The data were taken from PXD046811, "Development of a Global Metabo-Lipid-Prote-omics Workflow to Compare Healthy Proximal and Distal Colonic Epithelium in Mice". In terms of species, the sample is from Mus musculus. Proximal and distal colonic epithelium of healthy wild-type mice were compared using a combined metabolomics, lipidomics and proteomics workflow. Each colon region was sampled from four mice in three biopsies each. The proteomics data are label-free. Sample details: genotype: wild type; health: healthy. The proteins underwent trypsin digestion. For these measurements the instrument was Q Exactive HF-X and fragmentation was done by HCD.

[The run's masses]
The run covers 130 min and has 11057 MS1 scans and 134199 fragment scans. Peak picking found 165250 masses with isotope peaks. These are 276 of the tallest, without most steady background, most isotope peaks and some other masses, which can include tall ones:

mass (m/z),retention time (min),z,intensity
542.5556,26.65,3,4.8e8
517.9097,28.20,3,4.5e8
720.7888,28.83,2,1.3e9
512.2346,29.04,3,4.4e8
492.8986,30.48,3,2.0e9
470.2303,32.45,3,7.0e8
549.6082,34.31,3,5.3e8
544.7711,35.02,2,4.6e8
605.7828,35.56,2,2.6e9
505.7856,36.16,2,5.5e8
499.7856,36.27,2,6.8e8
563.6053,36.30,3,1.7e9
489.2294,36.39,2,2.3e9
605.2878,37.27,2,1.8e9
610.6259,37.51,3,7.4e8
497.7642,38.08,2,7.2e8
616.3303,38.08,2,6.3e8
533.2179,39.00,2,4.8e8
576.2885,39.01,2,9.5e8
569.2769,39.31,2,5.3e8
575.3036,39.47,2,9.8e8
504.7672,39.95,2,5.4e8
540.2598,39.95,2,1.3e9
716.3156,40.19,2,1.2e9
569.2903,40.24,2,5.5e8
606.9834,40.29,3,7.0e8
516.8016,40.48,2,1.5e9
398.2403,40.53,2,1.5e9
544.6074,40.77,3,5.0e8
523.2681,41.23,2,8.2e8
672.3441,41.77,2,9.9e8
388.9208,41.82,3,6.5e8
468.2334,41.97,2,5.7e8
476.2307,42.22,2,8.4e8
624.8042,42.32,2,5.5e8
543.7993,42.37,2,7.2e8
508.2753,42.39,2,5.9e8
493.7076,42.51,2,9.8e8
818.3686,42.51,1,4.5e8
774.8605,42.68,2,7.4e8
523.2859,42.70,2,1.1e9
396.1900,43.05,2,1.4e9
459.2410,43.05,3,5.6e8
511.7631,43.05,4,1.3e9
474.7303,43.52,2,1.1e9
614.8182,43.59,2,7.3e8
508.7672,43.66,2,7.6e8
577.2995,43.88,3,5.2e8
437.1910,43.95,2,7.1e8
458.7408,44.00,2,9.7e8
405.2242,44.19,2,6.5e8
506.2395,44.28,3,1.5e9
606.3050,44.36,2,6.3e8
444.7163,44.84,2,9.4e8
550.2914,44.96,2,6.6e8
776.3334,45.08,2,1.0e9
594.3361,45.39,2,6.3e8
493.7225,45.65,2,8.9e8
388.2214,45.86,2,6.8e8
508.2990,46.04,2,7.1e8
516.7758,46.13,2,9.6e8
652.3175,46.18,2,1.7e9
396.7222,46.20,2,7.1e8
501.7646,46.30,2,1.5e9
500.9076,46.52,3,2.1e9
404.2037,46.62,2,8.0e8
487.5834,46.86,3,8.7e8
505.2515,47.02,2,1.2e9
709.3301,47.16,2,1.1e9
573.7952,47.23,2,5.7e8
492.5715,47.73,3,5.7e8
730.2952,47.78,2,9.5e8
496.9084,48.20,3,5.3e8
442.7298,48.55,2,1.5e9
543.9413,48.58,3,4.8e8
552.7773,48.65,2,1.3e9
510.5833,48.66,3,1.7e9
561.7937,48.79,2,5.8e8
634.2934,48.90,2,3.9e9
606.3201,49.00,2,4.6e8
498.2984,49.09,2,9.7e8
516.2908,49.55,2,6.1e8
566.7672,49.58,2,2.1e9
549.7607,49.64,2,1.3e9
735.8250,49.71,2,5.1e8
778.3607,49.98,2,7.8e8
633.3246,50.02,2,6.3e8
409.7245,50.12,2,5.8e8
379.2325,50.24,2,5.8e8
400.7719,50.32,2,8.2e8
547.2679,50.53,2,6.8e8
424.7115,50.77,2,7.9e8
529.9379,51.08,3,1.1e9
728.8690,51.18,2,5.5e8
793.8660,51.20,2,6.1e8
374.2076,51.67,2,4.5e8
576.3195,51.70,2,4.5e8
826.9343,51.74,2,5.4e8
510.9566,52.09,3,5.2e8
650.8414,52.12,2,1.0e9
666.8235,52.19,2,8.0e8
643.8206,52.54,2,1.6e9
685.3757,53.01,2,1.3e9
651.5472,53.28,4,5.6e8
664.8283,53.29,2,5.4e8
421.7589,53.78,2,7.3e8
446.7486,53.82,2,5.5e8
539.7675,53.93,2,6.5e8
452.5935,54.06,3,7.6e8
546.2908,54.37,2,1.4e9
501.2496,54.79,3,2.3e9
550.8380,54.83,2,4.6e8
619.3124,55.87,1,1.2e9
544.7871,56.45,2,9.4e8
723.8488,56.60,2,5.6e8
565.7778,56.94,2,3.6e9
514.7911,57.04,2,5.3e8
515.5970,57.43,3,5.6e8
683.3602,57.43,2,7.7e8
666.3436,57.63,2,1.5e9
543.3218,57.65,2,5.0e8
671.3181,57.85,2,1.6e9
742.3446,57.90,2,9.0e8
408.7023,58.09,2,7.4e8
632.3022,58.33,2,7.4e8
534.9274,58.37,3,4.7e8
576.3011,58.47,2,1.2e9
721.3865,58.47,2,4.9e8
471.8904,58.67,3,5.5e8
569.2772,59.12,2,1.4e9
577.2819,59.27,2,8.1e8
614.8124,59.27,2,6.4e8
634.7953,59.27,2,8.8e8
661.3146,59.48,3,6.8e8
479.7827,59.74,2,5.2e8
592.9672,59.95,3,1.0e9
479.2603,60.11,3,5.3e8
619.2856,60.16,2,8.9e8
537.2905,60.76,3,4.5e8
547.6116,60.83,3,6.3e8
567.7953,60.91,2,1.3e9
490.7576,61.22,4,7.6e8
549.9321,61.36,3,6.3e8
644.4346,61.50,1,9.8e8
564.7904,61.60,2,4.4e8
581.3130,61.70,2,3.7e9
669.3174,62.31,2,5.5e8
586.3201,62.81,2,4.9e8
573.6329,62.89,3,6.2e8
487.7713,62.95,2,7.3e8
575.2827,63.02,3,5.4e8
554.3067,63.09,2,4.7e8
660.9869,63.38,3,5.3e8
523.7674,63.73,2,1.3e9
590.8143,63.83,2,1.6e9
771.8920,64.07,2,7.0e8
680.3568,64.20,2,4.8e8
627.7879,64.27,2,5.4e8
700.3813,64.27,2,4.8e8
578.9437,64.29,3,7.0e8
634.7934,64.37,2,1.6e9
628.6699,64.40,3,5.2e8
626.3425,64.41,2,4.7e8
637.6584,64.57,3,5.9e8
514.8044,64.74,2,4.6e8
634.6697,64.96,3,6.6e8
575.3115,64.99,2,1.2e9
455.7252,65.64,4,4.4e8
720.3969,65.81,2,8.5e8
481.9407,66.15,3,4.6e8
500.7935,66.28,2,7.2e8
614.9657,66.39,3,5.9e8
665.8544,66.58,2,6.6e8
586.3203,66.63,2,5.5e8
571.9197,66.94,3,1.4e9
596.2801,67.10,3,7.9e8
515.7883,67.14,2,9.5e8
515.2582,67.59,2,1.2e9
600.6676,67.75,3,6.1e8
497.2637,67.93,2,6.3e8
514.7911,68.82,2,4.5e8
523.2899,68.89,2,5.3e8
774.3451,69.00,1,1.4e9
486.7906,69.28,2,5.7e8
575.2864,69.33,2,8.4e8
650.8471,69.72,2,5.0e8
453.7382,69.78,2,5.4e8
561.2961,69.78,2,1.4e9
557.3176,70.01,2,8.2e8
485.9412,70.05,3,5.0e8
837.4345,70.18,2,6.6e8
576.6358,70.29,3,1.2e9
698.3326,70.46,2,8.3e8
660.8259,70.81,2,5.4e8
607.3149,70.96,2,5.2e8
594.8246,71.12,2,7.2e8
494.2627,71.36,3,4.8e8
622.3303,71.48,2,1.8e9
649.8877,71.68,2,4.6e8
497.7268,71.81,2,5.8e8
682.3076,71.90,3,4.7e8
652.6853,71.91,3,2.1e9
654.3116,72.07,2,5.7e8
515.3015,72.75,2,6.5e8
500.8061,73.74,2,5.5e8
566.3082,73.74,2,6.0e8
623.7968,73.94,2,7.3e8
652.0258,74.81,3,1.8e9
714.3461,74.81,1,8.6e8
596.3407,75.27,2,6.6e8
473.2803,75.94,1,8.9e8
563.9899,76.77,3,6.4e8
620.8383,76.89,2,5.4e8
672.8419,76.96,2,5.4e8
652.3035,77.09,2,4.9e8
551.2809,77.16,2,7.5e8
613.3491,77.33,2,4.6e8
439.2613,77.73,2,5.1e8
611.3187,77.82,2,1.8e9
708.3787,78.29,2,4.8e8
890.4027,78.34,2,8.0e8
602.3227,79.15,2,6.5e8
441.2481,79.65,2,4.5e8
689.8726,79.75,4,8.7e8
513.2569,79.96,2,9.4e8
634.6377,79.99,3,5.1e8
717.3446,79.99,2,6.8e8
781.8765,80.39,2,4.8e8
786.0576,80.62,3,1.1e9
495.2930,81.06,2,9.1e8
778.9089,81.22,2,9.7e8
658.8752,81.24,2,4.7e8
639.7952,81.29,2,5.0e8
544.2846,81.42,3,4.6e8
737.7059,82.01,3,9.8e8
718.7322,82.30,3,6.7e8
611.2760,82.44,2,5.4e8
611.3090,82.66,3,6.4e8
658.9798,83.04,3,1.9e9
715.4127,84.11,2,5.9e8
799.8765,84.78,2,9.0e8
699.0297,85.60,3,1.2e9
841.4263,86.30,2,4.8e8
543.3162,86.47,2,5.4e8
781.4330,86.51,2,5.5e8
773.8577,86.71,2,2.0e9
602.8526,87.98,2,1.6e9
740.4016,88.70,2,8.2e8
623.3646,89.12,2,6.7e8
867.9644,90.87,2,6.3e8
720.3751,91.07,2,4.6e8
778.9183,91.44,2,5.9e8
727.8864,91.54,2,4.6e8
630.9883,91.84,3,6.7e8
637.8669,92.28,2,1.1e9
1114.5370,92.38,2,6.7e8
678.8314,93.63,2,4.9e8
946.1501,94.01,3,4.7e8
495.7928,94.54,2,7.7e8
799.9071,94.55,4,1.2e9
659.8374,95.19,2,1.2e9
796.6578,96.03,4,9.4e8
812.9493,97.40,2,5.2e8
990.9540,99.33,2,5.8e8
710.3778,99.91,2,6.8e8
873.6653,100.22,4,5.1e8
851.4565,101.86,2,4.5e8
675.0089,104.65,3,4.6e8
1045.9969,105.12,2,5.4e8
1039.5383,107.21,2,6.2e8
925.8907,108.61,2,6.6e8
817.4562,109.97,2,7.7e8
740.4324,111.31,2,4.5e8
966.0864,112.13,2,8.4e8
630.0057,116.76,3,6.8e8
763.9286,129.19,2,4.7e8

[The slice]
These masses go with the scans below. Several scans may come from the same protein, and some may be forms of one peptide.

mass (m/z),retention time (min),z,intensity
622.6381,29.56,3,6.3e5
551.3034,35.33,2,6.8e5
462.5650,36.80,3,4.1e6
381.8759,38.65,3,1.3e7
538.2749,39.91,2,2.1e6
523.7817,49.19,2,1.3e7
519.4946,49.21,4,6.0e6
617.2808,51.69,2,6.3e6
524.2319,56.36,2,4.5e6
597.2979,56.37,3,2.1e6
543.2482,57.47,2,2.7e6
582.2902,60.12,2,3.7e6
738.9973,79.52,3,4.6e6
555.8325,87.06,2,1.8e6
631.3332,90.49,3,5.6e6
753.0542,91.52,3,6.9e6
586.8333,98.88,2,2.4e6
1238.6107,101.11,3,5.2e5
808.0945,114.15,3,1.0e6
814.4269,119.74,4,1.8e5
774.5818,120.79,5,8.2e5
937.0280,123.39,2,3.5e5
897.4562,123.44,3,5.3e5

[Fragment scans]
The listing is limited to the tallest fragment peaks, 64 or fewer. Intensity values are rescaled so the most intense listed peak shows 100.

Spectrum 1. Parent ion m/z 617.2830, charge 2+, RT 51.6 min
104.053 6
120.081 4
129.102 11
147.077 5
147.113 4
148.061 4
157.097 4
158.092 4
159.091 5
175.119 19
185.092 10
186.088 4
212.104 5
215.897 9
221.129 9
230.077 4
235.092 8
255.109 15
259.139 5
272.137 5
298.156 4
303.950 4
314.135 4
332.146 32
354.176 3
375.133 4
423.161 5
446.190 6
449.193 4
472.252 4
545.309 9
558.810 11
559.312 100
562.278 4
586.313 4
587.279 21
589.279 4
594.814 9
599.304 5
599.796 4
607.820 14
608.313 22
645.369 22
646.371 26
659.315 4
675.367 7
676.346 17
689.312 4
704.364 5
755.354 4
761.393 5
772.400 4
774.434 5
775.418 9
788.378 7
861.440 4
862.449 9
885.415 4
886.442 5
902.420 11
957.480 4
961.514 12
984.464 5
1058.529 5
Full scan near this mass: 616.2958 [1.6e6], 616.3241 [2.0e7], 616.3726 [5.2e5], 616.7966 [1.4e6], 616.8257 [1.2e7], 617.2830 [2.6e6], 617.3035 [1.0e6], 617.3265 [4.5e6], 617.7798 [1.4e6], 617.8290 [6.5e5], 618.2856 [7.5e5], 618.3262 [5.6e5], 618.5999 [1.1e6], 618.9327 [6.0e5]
Peak labels: 148.06 (y1) | 235.09 (y2) | 332.15 (y3) | 446.19 (y4) | 689.31 (b5) | 788.38 (b6) | 902.42 (b7) | 314.14 (y3-H2O) | 298.16 (b2-NH3) | 159.09 (imm W)
Proposed peptide: WKDC[Carbamidomethyl]VVNPSE (90%)
Protein: Threonine synthase-like 2 (Thnsl2, Q80W22)

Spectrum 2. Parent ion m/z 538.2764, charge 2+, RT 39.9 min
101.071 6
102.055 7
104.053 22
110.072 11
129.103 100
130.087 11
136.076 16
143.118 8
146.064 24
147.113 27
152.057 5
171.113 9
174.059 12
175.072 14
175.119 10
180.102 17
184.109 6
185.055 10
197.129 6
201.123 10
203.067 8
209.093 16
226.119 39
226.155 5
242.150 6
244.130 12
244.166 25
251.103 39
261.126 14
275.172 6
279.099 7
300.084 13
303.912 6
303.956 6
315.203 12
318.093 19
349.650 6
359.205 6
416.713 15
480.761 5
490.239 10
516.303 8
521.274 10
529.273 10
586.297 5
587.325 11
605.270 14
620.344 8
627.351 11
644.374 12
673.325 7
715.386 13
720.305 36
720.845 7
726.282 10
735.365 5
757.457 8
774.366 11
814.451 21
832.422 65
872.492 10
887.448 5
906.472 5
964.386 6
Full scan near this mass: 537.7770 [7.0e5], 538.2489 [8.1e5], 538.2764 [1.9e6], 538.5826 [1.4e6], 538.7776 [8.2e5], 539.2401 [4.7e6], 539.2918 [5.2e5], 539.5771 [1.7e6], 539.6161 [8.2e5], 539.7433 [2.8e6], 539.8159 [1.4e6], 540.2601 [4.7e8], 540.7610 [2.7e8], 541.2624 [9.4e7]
Peak labels: 147.11 (y1) | 521.27 (y4) | 620.34 (y5) | 735.37 (y6) | 832.42 (y7) | 416.71 (y7 2+) | 480.76 (y8 2+) | 244.13 (b2) | 129.10 (y1-H2O) | 130.09 (y1-NH3) | 226.12 (b2-H2O) | 529.27 (prec-H2O 2+)
Proposed peptide: DKPDVSTWK (99%)
Protein: Interferon regulatory factor 3 (Irf3, P70671)

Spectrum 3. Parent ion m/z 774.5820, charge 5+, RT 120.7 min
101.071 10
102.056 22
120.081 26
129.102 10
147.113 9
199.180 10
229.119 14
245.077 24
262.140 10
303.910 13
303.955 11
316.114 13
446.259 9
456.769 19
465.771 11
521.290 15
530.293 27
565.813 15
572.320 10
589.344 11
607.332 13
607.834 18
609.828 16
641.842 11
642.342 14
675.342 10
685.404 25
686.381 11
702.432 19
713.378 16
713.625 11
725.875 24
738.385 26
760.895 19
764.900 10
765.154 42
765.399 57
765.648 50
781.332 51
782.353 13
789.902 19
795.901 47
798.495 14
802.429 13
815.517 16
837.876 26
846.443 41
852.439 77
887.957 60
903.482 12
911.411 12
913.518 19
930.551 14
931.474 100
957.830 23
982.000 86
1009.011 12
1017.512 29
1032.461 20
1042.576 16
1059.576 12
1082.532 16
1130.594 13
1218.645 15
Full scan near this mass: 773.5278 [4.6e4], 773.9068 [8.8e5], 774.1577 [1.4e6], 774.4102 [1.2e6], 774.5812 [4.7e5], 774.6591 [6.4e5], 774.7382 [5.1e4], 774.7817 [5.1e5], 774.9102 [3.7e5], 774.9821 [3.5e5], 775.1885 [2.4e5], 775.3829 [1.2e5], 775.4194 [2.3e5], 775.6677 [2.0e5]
Peak labels: 147.11 (y1) | 1218.65 (y11) | 609.83 (y11 2+) | 675.34 (y12 2+) | 725.88 (y13 2+) | 789.90 (y14 2+) | 846.44 (y15 2+) | 781.33 (b13 2+) | 837.88 (b14 2+) | 911.41 (b15 2+) | 1032.46 (b17 2+) | 129.10 (y1-H2O) | 101.07 (imm Q) | 102.06 (imm E) | 120.08 (imm F)
Proposed peptide: RKDAEQSEEETEEIFNQILQTMPDIATFSSRPK at M+1 (90%)
Protein: Translation initiation factor IF-3, mitochondrial (Mtif3, Q9CZD5)

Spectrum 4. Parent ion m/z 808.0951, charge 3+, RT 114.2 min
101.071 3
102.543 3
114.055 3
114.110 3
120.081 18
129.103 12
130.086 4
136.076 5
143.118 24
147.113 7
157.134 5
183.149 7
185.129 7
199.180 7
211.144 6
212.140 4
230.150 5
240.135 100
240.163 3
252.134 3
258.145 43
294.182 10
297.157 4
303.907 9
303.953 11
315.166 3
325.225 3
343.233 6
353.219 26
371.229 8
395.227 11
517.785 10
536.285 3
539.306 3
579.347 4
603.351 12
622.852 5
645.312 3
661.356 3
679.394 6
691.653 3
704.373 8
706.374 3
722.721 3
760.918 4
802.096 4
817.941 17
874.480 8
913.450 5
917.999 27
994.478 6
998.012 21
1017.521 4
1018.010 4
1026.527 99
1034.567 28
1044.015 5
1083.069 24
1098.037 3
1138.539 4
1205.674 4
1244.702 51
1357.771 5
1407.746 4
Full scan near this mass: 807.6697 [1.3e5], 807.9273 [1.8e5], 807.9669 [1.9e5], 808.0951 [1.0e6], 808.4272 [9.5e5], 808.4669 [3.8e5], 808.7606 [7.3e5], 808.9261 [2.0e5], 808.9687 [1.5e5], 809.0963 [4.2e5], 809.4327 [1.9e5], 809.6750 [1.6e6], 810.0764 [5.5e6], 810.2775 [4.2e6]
Peak labels: 147.11 (y1) | 294.18 (y2) | 395.23 (y3) | 579.35 (y5) | 1205.67 (y10) | 603.35 (y10 2+) | 1407.75 (y12) | 704.37 (y12 2+) | 760.92 (y13 2+) | 817.94 (y14 2+) | 874.48 (y15 2+) | 918.00 (y16 2+) | 998.01 (y17 2+) | 1026.53 (y18 2+) | 1083.07 (y19 2+) | 258.15 (b3) | 371.23 (b4) | 129.10 (y1-H2O) | 130.09 (y1-NH3) | 1017.52 (y18-H2O 2+) | 1018.01 (y18-NH3 2+) | 240.14 (b3-H2O) | 353.22 (b4-H2O) | 913.45 (b17-H2O 2+) | 230.15 (a3) | 343.23 (a4) | 802.10 (prec-H2O 3+) | 157.13 (int AI-CO) | 185.13 (int AI) | 297.16 (int SIN-H2O) | 315.17 (int SIN) | 120.08 (imm F)
Proposed peptide: GSLLGC[Carbamidomethyl]SINISDIRDLEAITFK (99%)
Protein: Calpain-1 catalytic subunit (Capn1, O35350)

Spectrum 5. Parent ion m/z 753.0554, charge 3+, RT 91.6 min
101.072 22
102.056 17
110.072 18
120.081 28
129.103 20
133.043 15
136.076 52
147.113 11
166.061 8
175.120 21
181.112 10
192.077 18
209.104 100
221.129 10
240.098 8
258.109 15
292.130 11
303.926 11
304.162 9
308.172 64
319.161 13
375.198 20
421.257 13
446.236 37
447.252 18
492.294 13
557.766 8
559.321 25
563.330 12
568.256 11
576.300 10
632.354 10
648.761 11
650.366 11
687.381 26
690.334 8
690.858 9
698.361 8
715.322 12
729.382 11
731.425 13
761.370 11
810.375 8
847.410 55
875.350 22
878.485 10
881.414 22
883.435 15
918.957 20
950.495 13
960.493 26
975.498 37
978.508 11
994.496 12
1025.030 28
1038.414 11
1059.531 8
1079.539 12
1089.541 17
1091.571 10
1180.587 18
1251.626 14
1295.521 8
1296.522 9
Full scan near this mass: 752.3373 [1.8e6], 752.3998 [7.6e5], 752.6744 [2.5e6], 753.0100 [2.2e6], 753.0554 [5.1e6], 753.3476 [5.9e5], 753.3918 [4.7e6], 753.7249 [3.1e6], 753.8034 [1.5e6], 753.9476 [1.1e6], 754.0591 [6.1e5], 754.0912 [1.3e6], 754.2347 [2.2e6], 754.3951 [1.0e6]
Peak labels: 147.11 (y1) | 319.16 (y3) | 447.25 (y4) | 576.30 (y5) | 950.50 (y8) | 1079.54 (y9) | 1180.59 (y10) | 1251.63 (y11) | 883.44 (y16 2+) | 918.96 (y17 2+) | 975.50 (y18 2+) | 1025.03 (y19 2+) | 209.10 (b2) | 308.17 (b3) | 421.26 (b4) | 492.29 (b5) | 563.33 (b6) | 650.37 (b7) | 129.10 (y1-H2O) | 632.35 (b7-H2O) | 731.43 (b8-H2O) | 181.11 (a2) | 240.10 (int EQ-H2O) | 258.11 (int EQ) | 101.07 (imm Q) | 102.06 (imm E) | 110.07 (imm H) | 120.08 (imm F)
Proposed peptide: AHVLAASVEQATENFLEKGDK (99%)
Protein: Catenin alpha-1 (Ctnna1, P26231)

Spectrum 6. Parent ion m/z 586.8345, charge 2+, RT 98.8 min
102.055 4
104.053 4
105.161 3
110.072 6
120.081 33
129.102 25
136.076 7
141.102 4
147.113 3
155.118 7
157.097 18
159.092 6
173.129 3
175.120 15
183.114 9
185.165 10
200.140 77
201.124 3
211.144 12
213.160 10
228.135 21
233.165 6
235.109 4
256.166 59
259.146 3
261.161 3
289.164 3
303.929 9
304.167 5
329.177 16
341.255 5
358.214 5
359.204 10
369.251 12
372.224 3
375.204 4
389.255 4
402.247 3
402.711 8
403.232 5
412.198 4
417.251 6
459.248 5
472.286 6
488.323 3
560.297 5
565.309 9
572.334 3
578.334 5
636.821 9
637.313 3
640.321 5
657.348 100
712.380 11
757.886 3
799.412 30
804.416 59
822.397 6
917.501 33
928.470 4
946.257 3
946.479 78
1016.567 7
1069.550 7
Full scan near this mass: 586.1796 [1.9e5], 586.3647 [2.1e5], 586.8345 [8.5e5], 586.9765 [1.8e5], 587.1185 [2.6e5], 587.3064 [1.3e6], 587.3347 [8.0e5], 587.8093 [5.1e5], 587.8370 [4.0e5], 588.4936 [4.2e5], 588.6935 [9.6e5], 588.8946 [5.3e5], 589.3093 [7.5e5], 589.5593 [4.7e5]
Peak labels: 175.12 (y1) | 560.30 (y4) | 657.35 (y5) | 329.18 (y5 2+) | 804.42 (y6) | 402.71 (y6 2+) | 917.50 (y7) | 1016.57 (y8) | 157.10 (b2) | 256.17 (b3) | 369.25 (b4) | 640.32 (y5-NH3) | 129.10 (a2) | 341.26 (a4) | 185.17 (int VL-CO) | 213.16 (int VL) | 233.17 (int LF-CO) | 261.16 (int LF) | 358.21 (int LFP) | 412.20 (int PWQ) | 120.08 (imm F) | 159.09 (imm W)
Proposed peptide: GVVLFPWQAR (99%)
Protein: Polymerase delta-interacting protein 2 (Poldip2, Q91VA6)
Likely co-fragmented peptide: NIFSFYLNR/2 at m/z 587.31, with 228.14 (b2) | 289.16 (y2) | 375.20 (b3) | 402.25 (y3) | 565.31 (y4) | 712.38 (y5) | 799.41 (y6) | 946.48 (y7)

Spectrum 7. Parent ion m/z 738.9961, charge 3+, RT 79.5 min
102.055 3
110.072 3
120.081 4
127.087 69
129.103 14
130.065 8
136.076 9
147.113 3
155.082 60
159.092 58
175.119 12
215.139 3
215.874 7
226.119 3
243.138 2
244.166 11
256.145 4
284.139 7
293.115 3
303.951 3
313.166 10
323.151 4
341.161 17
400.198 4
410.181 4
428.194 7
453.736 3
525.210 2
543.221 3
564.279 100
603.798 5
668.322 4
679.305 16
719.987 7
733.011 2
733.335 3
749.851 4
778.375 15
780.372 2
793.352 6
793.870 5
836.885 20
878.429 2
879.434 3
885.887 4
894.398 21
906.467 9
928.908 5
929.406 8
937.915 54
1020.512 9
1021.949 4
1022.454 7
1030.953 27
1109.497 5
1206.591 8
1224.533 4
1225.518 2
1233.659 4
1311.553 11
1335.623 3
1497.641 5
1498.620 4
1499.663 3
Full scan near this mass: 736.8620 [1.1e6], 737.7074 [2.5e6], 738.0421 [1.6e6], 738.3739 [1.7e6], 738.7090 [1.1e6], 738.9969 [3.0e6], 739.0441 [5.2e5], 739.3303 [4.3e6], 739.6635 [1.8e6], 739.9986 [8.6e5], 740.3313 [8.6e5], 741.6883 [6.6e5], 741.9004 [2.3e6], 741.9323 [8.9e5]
Peak labels: 175.12 (y1) | 564.28 (y4) | 679.31 (y5) | 778.38 (y6) | 906.47 (y7) | 453.74 (y7 2+) | 1020.51 (y8) | 1206.59 (y9) | 603.80 (y9 2+) | 1335.62 (y10) | 668.32 (y10 2+) | 749.85 (y11 2+) | 836.89 (y13 2+) | 894.40 (y14 2+) | 937.92 (y15 2+) | 1030.95 (y16 2+) | 719.99 (y17 3+) | 155.08 (b2) | 341.16 (b3) | 428.19 (b4) | 543.22 (b5) | 885.89 (y14-NH3 2+) | 928.91 (y15-H2O 2+) | 929.41 (y15-NH3 2+) | 1021.95 (y16-H2O 2+) | 323.15 (b3-H2O) | 410.18 (b4-H2O) | 525.21 (b5-H2O) | 127.09 (a2) | 313.17 (a3) | 400.20 (a4) | 256.15 (int PW-CO) | 284.14 (int PW) | 293.12 (int YE) | 102.06 (imm E) | 136.08 (imm Y) | 159.09 (imm W) | 1022.45 (y16-H2O 2+ isotope)
Proposed peptide: GPWSDSSYEWNKVDPYER (99%)
Protein: Calpain-1 catalytic subunit (Capn1, O35350)

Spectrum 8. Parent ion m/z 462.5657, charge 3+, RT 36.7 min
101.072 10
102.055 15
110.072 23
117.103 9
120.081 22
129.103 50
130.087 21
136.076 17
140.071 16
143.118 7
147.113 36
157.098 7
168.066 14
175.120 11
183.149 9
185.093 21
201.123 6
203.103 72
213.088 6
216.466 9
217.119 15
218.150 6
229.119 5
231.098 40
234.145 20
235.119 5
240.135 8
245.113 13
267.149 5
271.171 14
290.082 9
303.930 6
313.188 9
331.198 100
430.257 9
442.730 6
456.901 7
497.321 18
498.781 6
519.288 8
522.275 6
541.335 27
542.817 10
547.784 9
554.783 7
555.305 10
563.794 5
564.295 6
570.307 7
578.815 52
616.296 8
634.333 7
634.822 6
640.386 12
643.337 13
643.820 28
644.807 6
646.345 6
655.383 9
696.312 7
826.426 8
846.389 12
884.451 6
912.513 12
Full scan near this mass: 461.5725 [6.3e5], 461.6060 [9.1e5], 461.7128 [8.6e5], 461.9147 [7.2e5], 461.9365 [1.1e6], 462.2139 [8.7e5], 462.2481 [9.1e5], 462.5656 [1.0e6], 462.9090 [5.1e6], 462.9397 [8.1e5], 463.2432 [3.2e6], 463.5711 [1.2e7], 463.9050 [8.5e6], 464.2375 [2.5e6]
Peak labels: 147.11 (y1) | 646.35 (y6) | 884.45 (y8) | 442.73 (y8 2+) | 563.79 (y10 2+) | 129.10 (y1-H2O) | 130.09 (y1-NH3) | 554.78 (y10-H2O 2+) | 102.06 (imm E) | 110.07 (imm H) | 564.30 (y10 2+ isotope)
Proposed peptide: VC[Carbamidomethyl]EITHESPSVK (90%)
Protein: Oxidoreductase NAD-binding domain-containing protein 1 (Oxnad1, Q8VE38)

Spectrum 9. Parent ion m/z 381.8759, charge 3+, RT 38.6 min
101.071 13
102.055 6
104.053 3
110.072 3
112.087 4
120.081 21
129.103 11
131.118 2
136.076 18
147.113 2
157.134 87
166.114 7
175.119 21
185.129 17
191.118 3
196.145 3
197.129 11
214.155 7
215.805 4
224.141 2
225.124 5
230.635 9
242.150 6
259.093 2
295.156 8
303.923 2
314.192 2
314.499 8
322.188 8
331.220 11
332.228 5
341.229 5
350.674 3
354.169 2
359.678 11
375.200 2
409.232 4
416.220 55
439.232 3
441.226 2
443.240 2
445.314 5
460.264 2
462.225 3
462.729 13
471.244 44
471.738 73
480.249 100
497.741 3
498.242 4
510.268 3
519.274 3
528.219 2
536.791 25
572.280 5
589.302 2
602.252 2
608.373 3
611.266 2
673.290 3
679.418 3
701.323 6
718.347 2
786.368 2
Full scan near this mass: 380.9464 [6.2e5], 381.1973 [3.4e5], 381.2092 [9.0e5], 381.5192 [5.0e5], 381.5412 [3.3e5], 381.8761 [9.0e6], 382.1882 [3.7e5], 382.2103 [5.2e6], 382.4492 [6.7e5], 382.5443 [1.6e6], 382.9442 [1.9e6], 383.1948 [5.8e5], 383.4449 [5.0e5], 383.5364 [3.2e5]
Peak labels: 175.12 (y1) | 331.22 (y2) | 166.11 (y2 2+) | 460.26 (y3) | 230.64 (y3 2+) | 589.30 (y4) | 295.16 (y4 2+) | 718.35 (y5) | 359.68 (y5 2+) | 416.22 (y6 2+) | 480.25 (y7 2+) | 536.79 (y8 2+) | 185.13 (b2) | 314.19 (y2-NH3) | 443.24 (y3-NH3) | 572.28 (y4-NH3) | 701.32 (y5-NH3) | 350.67 (y5-H2O 2+) | 471.24 (y7-H2O 2+) | 471.74 (y7-NH3 2+) | 157.13 (a2) | 214.16 (int LQ-CO) | 242.15 (int LQ) | 259.09 (int EE) | 101.07 (imm Q) | 102.06 (imm E) | 112.09 (imm R-NH3)
Proposed peptide: ALQLEEERR (99%)
Protein: Ezrin (Ezr, P26040)

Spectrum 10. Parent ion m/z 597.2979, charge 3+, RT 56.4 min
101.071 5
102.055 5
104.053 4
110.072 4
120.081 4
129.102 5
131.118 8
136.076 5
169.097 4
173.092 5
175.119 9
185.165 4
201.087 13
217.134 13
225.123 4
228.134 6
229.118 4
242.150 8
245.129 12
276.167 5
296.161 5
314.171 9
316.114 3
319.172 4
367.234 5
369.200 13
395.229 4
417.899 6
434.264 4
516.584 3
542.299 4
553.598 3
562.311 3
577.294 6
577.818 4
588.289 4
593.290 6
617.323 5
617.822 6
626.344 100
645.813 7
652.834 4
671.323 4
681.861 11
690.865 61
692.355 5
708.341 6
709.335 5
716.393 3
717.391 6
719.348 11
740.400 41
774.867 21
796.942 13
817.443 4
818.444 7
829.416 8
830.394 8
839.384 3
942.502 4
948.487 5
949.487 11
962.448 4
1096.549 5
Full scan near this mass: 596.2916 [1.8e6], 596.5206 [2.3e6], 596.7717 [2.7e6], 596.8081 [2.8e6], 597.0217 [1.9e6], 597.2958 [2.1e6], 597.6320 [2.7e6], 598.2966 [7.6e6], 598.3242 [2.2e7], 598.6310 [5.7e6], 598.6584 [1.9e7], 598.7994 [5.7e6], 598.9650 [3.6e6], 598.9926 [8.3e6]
Peak labels: 175.12 (y1) | 276.17 (y2) | 593.29 (y5) | 692.36 (y6) | 829.42 (y7) | 942.50 (y8) | 652.83 (y11 2+) | 774.87 (y13 2+) | 242.15 (b2) | 225.12 (b2-NH3) | 101.07 (imm Q) | 102.06 (imm E) | 110.07 (imm H) | 136.08 (imm Y)
Proposed peptide: LQDEAYQLHVSTETR (99%)
Protein: Dystrobrevin alpha (Dtna, A0A1Y7VLZ6)

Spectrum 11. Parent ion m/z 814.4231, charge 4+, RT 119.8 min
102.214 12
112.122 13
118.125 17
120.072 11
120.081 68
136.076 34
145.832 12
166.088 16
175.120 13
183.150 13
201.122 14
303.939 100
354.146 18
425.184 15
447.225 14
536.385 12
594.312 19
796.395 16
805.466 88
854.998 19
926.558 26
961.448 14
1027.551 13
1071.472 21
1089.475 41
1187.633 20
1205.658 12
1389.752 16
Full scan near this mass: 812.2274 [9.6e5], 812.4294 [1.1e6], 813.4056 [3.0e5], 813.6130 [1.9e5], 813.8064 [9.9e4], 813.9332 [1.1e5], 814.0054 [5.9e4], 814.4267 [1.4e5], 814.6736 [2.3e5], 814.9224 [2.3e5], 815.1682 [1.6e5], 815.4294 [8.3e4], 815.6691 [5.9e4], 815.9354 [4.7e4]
Peak labels: 447.23 (y4) | 1187.63 (y11) | 594.31 (y11 2+) | 805.47 (y15 2+) | 855.00 (y16 2+) | 1089.48 (b10) | 1071.47 (b10-H2O) | 536.39 (int PLLVL) | 120.08 (imm F)
Proposed peptide: AVMDHVSDSFLETNVPLLVLIEAAKN[Deamidated]GNEK (55%)
Protein: Catenin alpha-1 (Ctnna1, P26231), if the peptide is right

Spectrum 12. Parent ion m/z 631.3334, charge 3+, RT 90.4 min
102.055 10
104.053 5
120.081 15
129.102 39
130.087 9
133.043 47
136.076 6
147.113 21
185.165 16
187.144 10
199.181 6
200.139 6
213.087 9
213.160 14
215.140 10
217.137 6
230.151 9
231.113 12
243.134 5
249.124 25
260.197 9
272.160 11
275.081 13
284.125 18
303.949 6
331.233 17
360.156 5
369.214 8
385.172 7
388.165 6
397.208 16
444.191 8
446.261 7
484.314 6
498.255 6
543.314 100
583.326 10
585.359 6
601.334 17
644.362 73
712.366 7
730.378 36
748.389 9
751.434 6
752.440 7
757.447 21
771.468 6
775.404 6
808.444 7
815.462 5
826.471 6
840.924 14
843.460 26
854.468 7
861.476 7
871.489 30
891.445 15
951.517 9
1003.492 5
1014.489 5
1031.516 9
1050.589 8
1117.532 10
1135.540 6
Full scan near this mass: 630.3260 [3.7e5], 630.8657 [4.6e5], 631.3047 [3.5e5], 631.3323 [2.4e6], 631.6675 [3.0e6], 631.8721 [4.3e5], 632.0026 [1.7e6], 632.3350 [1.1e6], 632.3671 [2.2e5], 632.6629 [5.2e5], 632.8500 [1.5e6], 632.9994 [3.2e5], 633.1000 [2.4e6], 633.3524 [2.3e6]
Peak labels: 147.11 (y1) | 260.20 (y2) | 331.23 (y3) | 446.26 (y4) | 543.31 (y5) | 272.16 (y5 2+) | 644.36 (y6) | 757.45 (y7) | 871.49 (y8) | 1031.52 (y9) | 808.44 (y14 2+) | 748.39 (b6) | 861.48 (b7) | 1135.54 (b9) | 129.10 (y1-H2O) | 130.09 (y1-NH3) | 854.47 (y8-NH3) | 1014.49 (y9-NH3) | 360.16 (b3-H2O) | 601.33 (b5-H2O) | 730.38 (b6-H2O) | 843.46 (b7-H2O) | 1003.49 (b8-H2O) | 1117.53 (b9-H2O) | 102.06 (a1) | 249.12 (a2) | 187.14 (int LT-CO) | 213.09 (int PD) | 215.14 (int LT) | 230.15 (int TK) | 243.13 (int LE) | 275.08 (int C[Carbamidomethyl]N) | 284.13 (int PDA) | 385.17 (int TPDA) | 388.17 (int IC[Carbamidomethyl]N) | 397.21 (int PDAL) | 484.31 (int KLEI) | 120.08 (imm F) | 133.04 (imm C(cam))
Proposed peptide: EFTKLEIC[Carbamidomethyl]NLTPDALK (99%)
Protein: Calpain-1 catalytic subunit (Capn1, O35350)

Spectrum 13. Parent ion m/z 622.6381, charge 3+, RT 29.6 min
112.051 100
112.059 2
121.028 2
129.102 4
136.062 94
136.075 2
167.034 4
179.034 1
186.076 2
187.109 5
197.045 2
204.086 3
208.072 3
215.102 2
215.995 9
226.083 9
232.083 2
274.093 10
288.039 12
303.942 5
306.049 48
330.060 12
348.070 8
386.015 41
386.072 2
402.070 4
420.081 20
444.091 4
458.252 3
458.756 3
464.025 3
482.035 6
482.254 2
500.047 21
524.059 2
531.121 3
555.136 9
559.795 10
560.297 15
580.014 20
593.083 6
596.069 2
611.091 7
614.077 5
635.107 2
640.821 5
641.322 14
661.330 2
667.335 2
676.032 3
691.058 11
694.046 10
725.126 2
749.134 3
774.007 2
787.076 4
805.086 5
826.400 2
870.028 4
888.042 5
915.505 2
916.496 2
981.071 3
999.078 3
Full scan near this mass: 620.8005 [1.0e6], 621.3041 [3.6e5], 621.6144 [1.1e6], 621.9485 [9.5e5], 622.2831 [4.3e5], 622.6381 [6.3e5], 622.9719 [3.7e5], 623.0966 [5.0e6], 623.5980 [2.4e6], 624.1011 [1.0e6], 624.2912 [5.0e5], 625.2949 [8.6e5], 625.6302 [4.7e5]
Peak labels: 661.33 (y13 2+) | 826.40 (y17 2+) | 215.10 (b2) | 129.10 (y1-H2O) | 187.11 (a2)
Proposed peptide: DVASATPEKAENPAGHGSK (60%)
Protein: Polymerase delta-interacting protein 2 (Poldip2, Q91VA6), if the peptide is right

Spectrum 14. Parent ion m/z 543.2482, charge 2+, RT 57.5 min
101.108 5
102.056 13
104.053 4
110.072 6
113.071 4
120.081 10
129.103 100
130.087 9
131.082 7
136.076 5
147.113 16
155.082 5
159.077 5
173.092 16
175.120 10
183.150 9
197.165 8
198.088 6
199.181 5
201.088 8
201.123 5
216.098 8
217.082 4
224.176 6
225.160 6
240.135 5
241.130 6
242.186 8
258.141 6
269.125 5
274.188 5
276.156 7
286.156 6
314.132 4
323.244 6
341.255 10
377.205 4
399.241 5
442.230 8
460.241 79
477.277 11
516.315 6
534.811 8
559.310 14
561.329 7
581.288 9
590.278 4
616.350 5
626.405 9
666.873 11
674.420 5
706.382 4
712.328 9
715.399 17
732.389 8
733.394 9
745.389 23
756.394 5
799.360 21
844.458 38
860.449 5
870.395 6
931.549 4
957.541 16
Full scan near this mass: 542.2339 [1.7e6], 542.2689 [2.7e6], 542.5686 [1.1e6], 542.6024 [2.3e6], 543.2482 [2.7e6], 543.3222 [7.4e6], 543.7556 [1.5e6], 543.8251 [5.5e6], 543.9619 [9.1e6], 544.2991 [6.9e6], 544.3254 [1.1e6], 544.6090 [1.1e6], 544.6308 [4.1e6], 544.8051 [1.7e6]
Peak labels: 175.12 (y1) | 581.29 (y4) | 712.33 (y5) | 799.36 (y6) | 870.40 (y7) | 216.10 (b3) | 198.09 (b3-H2O) | 269.13 (b4-H2O) | 104.05 (imm M) | 120.08 (imm F)
Proposed peptide: GGTASMC[Carbamidomethyl]VFR (90%)
Protein: Translation initiation factor IF-3, mitochondrial (Mtif3, Q9CZD5)
Likely co-fragmented peptide: KLVWVPSEK/2 at m/z 543.32, with 147.11 (y1) | 242.19 (b2) | 276.16 (y2) | 341.26 (b3) | 460.24 (y4) | 559.31 (y5) | 626.41 (b5) | 745.39 (y6) | 844.46 (y7) | 957.54 (y8)

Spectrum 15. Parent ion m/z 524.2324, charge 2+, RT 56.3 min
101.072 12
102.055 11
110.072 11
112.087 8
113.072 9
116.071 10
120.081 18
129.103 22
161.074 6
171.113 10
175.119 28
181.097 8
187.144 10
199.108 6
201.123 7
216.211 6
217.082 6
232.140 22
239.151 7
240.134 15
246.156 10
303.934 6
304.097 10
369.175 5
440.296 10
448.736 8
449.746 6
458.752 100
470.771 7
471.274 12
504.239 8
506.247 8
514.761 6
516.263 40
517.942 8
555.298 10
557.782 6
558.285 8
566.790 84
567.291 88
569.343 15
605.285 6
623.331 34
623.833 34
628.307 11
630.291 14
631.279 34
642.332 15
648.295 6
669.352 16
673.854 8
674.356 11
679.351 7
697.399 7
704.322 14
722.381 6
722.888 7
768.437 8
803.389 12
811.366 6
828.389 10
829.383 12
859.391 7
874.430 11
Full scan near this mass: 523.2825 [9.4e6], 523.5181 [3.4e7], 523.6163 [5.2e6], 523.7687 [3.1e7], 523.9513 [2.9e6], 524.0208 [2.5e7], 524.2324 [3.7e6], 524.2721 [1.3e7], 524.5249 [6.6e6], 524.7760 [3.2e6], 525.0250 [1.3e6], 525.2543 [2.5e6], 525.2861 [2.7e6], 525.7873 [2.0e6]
Peak labels: 175.12 (y1) | 631.28 (y5) | 859.39 (y7) | 304.10 (b3) | 161.07 (a2) | 110.07 (imm H) | 112.09 (imm R-NH3)
Proposed peptide: GMDLGMMHR (90%)
Protein: Translation initiation factor IF-3, mitochondrial (Mtif3, Q9CZD5)

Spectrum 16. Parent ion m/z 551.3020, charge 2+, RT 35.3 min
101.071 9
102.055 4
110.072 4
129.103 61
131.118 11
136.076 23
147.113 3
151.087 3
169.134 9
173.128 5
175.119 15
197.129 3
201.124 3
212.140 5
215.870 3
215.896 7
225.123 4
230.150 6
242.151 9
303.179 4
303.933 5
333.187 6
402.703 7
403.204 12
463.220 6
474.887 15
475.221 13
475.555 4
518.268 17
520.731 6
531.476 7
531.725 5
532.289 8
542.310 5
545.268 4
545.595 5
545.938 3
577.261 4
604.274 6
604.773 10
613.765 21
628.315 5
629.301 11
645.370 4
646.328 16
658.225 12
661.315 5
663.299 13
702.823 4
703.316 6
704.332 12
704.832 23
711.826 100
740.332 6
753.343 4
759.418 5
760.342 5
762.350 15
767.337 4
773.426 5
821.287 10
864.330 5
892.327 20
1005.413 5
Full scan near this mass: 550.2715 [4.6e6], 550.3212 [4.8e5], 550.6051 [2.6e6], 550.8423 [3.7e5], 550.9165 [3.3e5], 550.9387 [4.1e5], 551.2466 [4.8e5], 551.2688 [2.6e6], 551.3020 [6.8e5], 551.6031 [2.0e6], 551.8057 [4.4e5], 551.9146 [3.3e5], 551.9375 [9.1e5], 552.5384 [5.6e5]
Peak labels: 175.12 (y1) | 333.19 (y3) | 532.29 (y5) | 645.37 (y6) | 773.43 (y7) | 201.12 (b2) | 173.13 (a2) | 101.07 (imm Q)
Proposed peptide: LSQQLAQASR (85%)
Protein: BICD family-like cargo adapter 2 (Bicdl2, Q8CHW5)

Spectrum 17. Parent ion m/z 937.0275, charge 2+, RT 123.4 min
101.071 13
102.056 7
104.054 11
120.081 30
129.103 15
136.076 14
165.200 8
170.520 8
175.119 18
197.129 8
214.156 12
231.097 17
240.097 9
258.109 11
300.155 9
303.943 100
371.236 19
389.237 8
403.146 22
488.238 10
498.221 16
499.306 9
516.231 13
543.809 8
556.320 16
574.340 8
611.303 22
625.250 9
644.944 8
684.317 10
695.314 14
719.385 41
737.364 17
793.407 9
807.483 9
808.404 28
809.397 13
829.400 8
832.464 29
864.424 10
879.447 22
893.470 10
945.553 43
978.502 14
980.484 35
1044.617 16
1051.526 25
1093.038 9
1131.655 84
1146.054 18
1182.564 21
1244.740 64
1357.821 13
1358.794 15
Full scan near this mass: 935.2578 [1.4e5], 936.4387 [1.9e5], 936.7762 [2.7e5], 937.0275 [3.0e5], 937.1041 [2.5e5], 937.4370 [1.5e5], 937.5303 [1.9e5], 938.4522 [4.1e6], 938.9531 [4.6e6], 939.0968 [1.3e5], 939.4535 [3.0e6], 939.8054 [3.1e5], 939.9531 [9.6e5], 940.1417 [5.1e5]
Peak labels: 175.12 (y1) | 371.24 (y3) | 499.31 (y4) | 556.32 (y5) | 719.39 (y6) | 832.46 (y7) | 945.55 (y8) | 1044.62 (y9) | 1131.66 (y10) | 1244.74 (y11) | 1357.82 (y12) | 231.10 (b2) | 403.15 (b4) | 516.23 (b5) | 498.22 (b5-H2O) | 611.30 (b6-H2O) | 488.24 (a5) | 197.13 (int PV) | 101.07 (imm Q) | 102.06 (imm E) | 136.08 (imm Y)
Proposed peptide: TEGDLLLSVLLYGQPVR (99%)
Protein: Tripartite motif-containing protein 3 (Trim3, Q9R1R2)

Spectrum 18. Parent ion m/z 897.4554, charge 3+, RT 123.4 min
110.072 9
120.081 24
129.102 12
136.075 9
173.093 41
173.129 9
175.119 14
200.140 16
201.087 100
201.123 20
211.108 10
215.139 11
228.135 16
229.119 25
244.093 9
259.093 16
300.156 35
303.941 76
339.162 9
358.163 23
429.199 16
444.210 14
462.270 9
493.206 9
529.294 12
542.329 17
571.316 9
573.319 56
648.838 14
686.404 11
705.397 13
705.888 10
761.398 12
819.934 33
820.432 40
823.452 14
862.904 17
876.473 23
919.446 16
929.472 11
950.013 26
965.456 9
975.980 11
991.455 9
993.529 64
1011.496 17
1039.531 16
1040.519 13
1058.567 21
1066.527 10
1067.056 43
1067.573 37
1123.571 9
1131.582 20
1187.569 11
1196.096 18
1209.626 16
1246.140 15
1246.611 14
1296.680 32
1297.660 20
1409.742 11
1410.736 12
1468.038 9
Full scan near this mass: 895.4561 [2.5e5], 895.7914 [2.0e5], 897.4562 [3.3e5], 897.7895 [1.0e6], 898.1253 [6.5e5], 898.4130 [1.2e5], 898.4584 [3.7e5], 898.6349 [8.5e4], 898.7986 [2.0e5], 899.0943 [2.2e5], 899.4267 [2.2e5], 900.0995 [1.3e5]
Peak labels: 175.12 (y1) | 573.32 (y5) | 686.40 (y6) | 823.45 (y7) | 1039.53 (y9) | 1209.63 (y11) | 1296.68 (y12) | 648.84 (y12 2+) | 1409.74 (y13) | 819.93 (y15 2+) | 876.47 (y16 2+) | 950.01 (y17 2+) | 993.53 (y18 2+) | 1067.06 (y19 2+) | 1131.58 (y20 2+) | 1196.10 (y21 2+) | 201.09 (b2) | 300.16 (b3) | 429.20 (b4) | 1058.57 (y19-NH3 2+) | 1187.57 (y21-NH3 2+) | 173.09 (a2) | 173.13 (int LS-CO) | 201.12 (int LS) | 211.11 (int EV-H2O) | 215.14 (int IT) | 229.12 (int EV) | 259.09 (int EE) | 358.16 (int EVE) | 110.07 (imm H) | 120.08 (imm F) | 820.43 (y15 2+ isotope) | 1410.74 (y13 isotope)
Proposed peptide: AEVEEFSFITQLSGLTDHLPVAMR (99%)
Protein: Sphingomyelin phosphodiesterase 3 (Smpd3, Q9JJY3)

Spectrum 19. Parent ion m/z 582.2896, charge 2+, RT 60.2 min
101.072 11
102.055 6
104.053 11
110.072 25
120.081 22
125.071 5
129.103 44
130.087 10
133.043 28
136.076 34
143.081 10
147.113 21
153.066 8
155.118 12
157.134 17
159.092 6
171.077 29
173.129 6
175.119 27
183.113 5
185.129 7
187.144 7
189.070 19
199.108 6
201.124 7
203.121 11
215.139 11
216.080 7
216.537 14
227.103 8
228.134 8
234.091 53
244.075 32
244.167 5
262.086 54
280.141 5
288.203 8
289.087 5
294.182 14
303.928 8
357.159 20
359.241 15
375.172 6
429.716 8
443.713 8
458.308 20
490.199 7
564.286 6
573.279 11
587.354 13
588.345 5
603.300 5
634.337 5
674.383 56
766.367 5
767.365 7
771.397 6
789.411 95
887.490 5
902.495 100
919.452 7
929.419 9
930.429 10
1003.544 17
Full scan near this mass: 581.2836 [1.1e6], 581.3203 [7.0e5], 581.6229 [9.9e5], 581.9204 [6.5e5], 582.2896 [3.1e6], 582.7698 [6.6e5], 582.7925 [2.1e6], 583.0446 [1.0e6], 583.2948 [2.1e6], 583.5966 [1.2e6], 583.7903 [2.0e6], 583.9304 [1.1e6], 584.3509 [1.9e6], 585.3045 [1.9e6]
Peak labels: 175.12 (y1) | 288.20 (y2) | 359.24 (y3) | 458.31 (y4) | 587.35 (y5) | 294.18 (y5 2+) | 674.38 (y6) | 789.41 (y7) | 902.50 (y8) | 1003.54 (y9) | 262.09 (b2) | 375.17 (b3) | 490.20 (b4) | 771.40 (y7-H2O) | 244.08 (b2-H2O) | 357.16 (b3-H2O) | 133.04 (a1) | 234.09 (a2) | 573.28 (prec-H2O 2+) | 157.13 (int AL-CO) | 185.13 (int AL) | 187.14 (int TL-CO) | 215.14 (int TL) | 102.06 (imm E)
Proposed peptide: C[Carbamidomethyl]TLDSEVALR (99%)
Protein: Oxidoreductase NAD-binding domain-containing protein 1 (Oxnad1, Q8VE38)

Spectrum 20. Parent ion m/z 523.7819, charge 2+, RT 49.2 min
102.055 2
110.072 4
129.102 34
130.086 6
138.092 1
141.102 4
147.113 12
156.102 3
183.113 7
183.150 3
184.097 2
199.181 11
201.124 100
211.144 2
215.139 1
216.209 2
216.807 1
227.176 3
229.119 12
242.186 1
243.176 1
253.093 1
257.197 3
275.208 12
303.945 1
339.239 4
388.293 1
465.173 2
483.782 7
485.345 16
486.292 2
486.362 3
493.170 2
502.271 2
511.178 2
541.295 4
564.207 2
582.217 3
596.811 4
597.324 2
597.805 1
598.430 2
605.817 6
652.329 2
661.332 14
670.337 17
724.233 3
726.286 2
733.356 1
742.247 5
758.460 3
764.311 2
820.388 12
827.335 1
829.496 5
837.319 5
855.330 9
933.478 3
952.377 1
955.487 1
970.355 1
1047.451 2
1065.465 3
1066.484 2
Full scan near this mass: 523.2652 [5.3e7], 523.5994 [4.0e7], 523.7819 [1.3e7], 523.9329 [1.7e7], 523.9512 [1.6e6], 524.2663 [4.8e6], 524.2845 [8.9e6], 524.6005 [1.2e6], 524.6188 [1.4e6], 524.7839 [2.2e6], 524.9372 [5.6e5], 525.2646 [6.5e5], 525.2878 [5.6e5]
Peak labels: 147.11 (y1) | 486.29 (y4) | 733.36 (y6) | 820.39 (y7) | 933.48 (y8) | 227.18 (b2) | 129.10 (y1-H2O) | 130.09 (y1-NH3) | 242.19 (y2-H2O) | 199.18 (a2) | 102.06 (imm E)
Proposed peptide: ILSSC[Carbamidomethyl]PEIK (90%)
Protein: Pyridoxal phosphate homeostasis protein (Plpbp, Q9Z2Y8)
Likely co-fragmented peptide: DLEEDHAC[Carbamidomethyl]IPIKK/3 at m/z 523.27, with 229.12 (b2) | 275.21 (y2) | 388.29 (y3) | 485.35 (y4) | 598.43 (y5) | 758.46 (y6) | 829.50 (y7) | 970.36 (b8)

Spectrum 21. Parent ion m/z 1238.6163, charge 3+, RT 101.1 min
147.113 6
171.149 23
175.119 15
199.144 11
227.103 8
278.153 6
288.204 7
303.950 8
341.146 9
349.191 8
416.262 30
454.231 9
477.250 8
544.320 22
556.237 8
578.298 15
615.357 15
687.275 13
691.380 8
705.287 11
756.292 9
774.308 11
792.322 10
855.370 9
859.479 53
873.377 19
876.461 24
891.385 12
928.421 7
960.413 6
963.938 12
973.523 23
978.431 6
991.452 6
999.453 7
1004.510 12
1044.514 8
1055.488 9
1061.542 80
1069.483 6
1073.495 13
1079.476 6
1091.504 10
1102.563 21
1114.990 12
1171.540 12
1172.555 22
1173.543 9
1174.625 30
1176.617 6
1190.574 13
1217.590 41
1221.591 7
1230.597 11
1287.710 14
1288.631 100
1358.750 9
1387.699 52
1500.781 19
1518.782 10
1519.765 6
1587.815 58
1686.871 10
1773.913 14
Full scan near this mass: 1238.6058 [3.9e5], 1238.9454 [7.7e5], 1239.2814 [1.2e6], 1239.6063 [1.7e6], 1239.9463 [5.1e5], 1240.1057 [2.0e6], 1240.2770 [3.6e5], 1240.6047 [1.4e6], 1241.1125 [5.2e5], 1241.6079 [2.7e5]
Peak labels: 147.11 (y1) | 278.15 (y2) | 349.19 (y3) | 477.25 (y4) | 578.30 (y5) | 691.38 (y6) | 876.46 (y8) | 1061.54 (y10) | 1174.63 (y11) | 1287.71 (y12) | 1358.75 (y13) | 1518.78 (y14) | 199.14 (b2) | 1044.51 (y10-NH3) | 1500.78 (y14-H2O) | 171.15 (a2) | 341.15 (int PEN) | 454.23 (int PENL)
Proposed peptide: VVPENLGLQEGTHELC[Carbamidomethyl]YNAAC[Carbamidomethyl]ALIGQGQLTQAMK (90%)
Protein: Signal recognition particle subunit SRP72 (Srp72, F8VQC1)

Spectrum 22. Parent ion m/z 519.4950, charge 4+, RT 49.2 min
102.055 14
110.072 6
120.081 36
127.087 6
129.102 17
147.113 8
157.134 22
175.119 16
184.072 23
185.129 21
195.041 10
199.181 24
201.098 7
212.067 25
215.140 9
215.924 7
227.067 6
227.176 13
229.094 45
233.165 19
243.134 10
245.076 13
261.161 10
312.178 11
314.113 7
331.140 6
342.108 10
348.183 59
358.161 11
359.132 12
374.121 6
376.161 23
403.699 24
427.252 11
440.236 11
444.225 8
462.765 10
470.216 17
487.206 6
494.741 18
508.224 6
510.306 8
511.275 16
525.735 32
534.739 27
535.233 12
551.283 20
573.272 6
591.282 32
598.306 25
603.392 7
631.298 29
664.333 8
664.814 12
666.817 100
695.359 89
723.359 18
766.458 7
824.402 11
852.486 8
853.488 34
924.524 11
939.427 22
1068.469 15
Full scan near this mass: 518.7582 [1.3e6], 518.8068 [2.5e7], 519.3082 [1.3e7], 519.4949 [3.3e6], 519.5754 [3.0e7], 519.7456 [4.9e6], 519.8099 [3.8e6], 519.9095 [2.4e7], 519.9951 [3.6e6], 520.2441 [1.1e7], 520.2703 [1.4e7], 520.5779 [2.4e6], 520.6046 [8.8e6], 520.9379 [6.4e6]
Peak labels: 175.12 (y1) | 312.18 (y2) | 440.24 (y3) | 511.28 (y4) | 598.31 (y5) | 695.36 (y6) | 348.18 (y6 2+) | 824.40 (y7) | 939.43 (y8) | 470.22 (y8 2+) | 1068.47 (y9) | 534.74 (y9 2+) | 403.70 (y7-H2O 2+) | 525.74 (y9-H2O 2+) | 374.12 (int EDE) | 376.16 (int NNF) | 102.06 (imm E) | 110.07 (imm H) | 120.08 (imm F)
Proposed peptide: WLGKNNFFEDEPSAQHR (90%)
Protein: Kallikrein 1-related peptidase b5 (Klk1b5, P15945)

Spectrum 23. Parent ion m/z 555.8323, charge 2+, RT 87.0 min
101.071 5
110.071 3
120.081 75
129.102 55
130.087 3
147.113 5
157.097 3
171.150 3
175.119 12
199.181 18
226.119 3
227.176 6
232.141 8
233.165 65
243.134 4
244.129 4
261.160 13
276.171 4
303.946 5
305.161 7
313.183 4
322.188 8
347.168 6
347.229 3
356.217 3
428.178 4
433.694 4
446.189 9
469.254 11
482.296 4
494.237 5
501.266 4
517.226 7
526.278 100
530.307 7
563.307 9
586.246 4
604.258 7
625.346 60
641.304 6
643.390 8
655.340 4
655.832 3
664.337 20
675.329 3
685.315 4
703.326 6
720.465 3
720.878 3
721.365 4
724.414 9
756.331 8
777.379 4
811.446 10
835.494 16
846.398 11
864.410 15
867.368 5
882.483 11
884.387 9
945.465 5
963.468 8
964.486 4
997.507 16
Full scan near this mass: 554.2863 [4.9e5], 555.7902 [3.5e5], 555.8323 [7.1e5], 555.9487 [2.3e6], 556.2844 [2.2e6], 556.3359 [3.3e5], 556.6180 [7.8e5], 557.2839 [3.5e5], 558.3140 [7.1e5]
Peak labels: 147.11 (y1) | 347.23 (y3) | 720.47 (y6) | 835.49 (y7) | 482.30 (y8 2+) | 276.17 (b2) | 129.10 (y1-H2O) | 130.09 (y1-NH3) | 120.08 (imm F)
Proposed peptide: FKDFLLSLK (90%)
Protein: Kinectin (Ktn1, Q61595)

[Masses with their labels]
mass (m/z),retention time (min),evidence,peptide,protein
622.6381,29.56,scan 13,DVASATPEKAENPAGHGSK (uncertain),"Poldip2, if the peptide is right"
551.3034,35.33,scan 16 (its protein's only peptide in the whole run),LSQQLAQASR,Bicdl2 (rests on one peptide)
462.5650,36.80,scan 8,VC[Carbamidomethyl]EITHESPSVK,Oxnad1
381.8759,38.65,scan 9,ALQLEEERR,Ezr
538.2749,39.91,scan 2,DKPDVSTWK,Irf3
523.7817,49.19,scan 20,ILSSC[Carbamidomethyl]PEIK,Plpbp
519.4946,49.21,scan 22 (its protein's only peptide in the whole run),WLGKNNFFEDEPSAQHR,Klk1b5 (rests on one peptide)
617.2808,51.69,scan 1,WKDC[Carbamidomethyl]VVNPSE,Thnsl2
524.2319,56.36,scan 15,GMDLGMMHR,Mtif3
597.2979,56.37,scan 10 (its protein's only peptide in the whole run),LQDEAYQLHVSTETR,Dtna (rests on one peptide)
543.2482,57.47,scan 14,GGTASMC[Carbamidomethyl]VFR,Mtif3
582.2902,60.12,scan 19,C[Carbamidomethyl]TLDSEVALR,Oxnad1
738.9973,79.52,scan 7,GPWSDSSYEWNKVDPYER,Capn1
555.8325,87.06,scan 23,FKDFLLSLK,Ktn1
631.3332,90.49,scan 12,EFTKLEIC[Carbamidomethyl]NLTPDALK,Capn1
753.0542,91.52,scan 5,AHVLAASVEQATENFLEKGDK,Ctnna1
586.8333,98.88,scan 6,GVVLFPWQAR,Poldip2
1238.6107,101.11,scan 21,VVPENLGLQEGTHELC[Carbamidomethyl]YNAAC[Carbamidomethyl]ALIGQGQLTQAMK,Srp72
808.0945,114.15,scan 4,GSLLGC[Carbamidomethyl]SINISDIRDLEAITFK,Capn1
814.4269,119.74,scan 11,AVMDHVSDSFLETNVPLLVLIEAAKN[Deamidated]GNEK (uncertain),"Ctnna1, if the peptide is right"
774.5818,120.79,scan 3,RKDAEQSEEETEEIFNQILQTMPDIATFSSRPK at M+1,Mtif3
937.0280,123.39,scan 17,TEGDLLLSVLLYGQPVR,Trim3
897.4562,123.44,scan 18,AEVEEFSFITQLSGLTDHLPVAMR,Smpd3

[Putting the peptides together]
- Scans 3, 14 and 15: 3 peptides of Translation initiation factor IF-3, mitochondrial (Mtif3, Q9CZD5). These scans cover residues 91-99, 193-225 and 229-238 of its 276 residues.
- Scans 4, 7 and 12: 3 peptides of Calpain-1 catalytic subunit (Capn1, O35350). These scans cover residues 245-266, 305-322 and 344-359 of its 713 residues.
- Scans 8 and 19: 2 peptides of Oxidoreductase NAD-binding domain-containing protein 1 (Oxnad1, Q8VE38). These scans cover residues 67-78 and 144-153 of its 311 residues.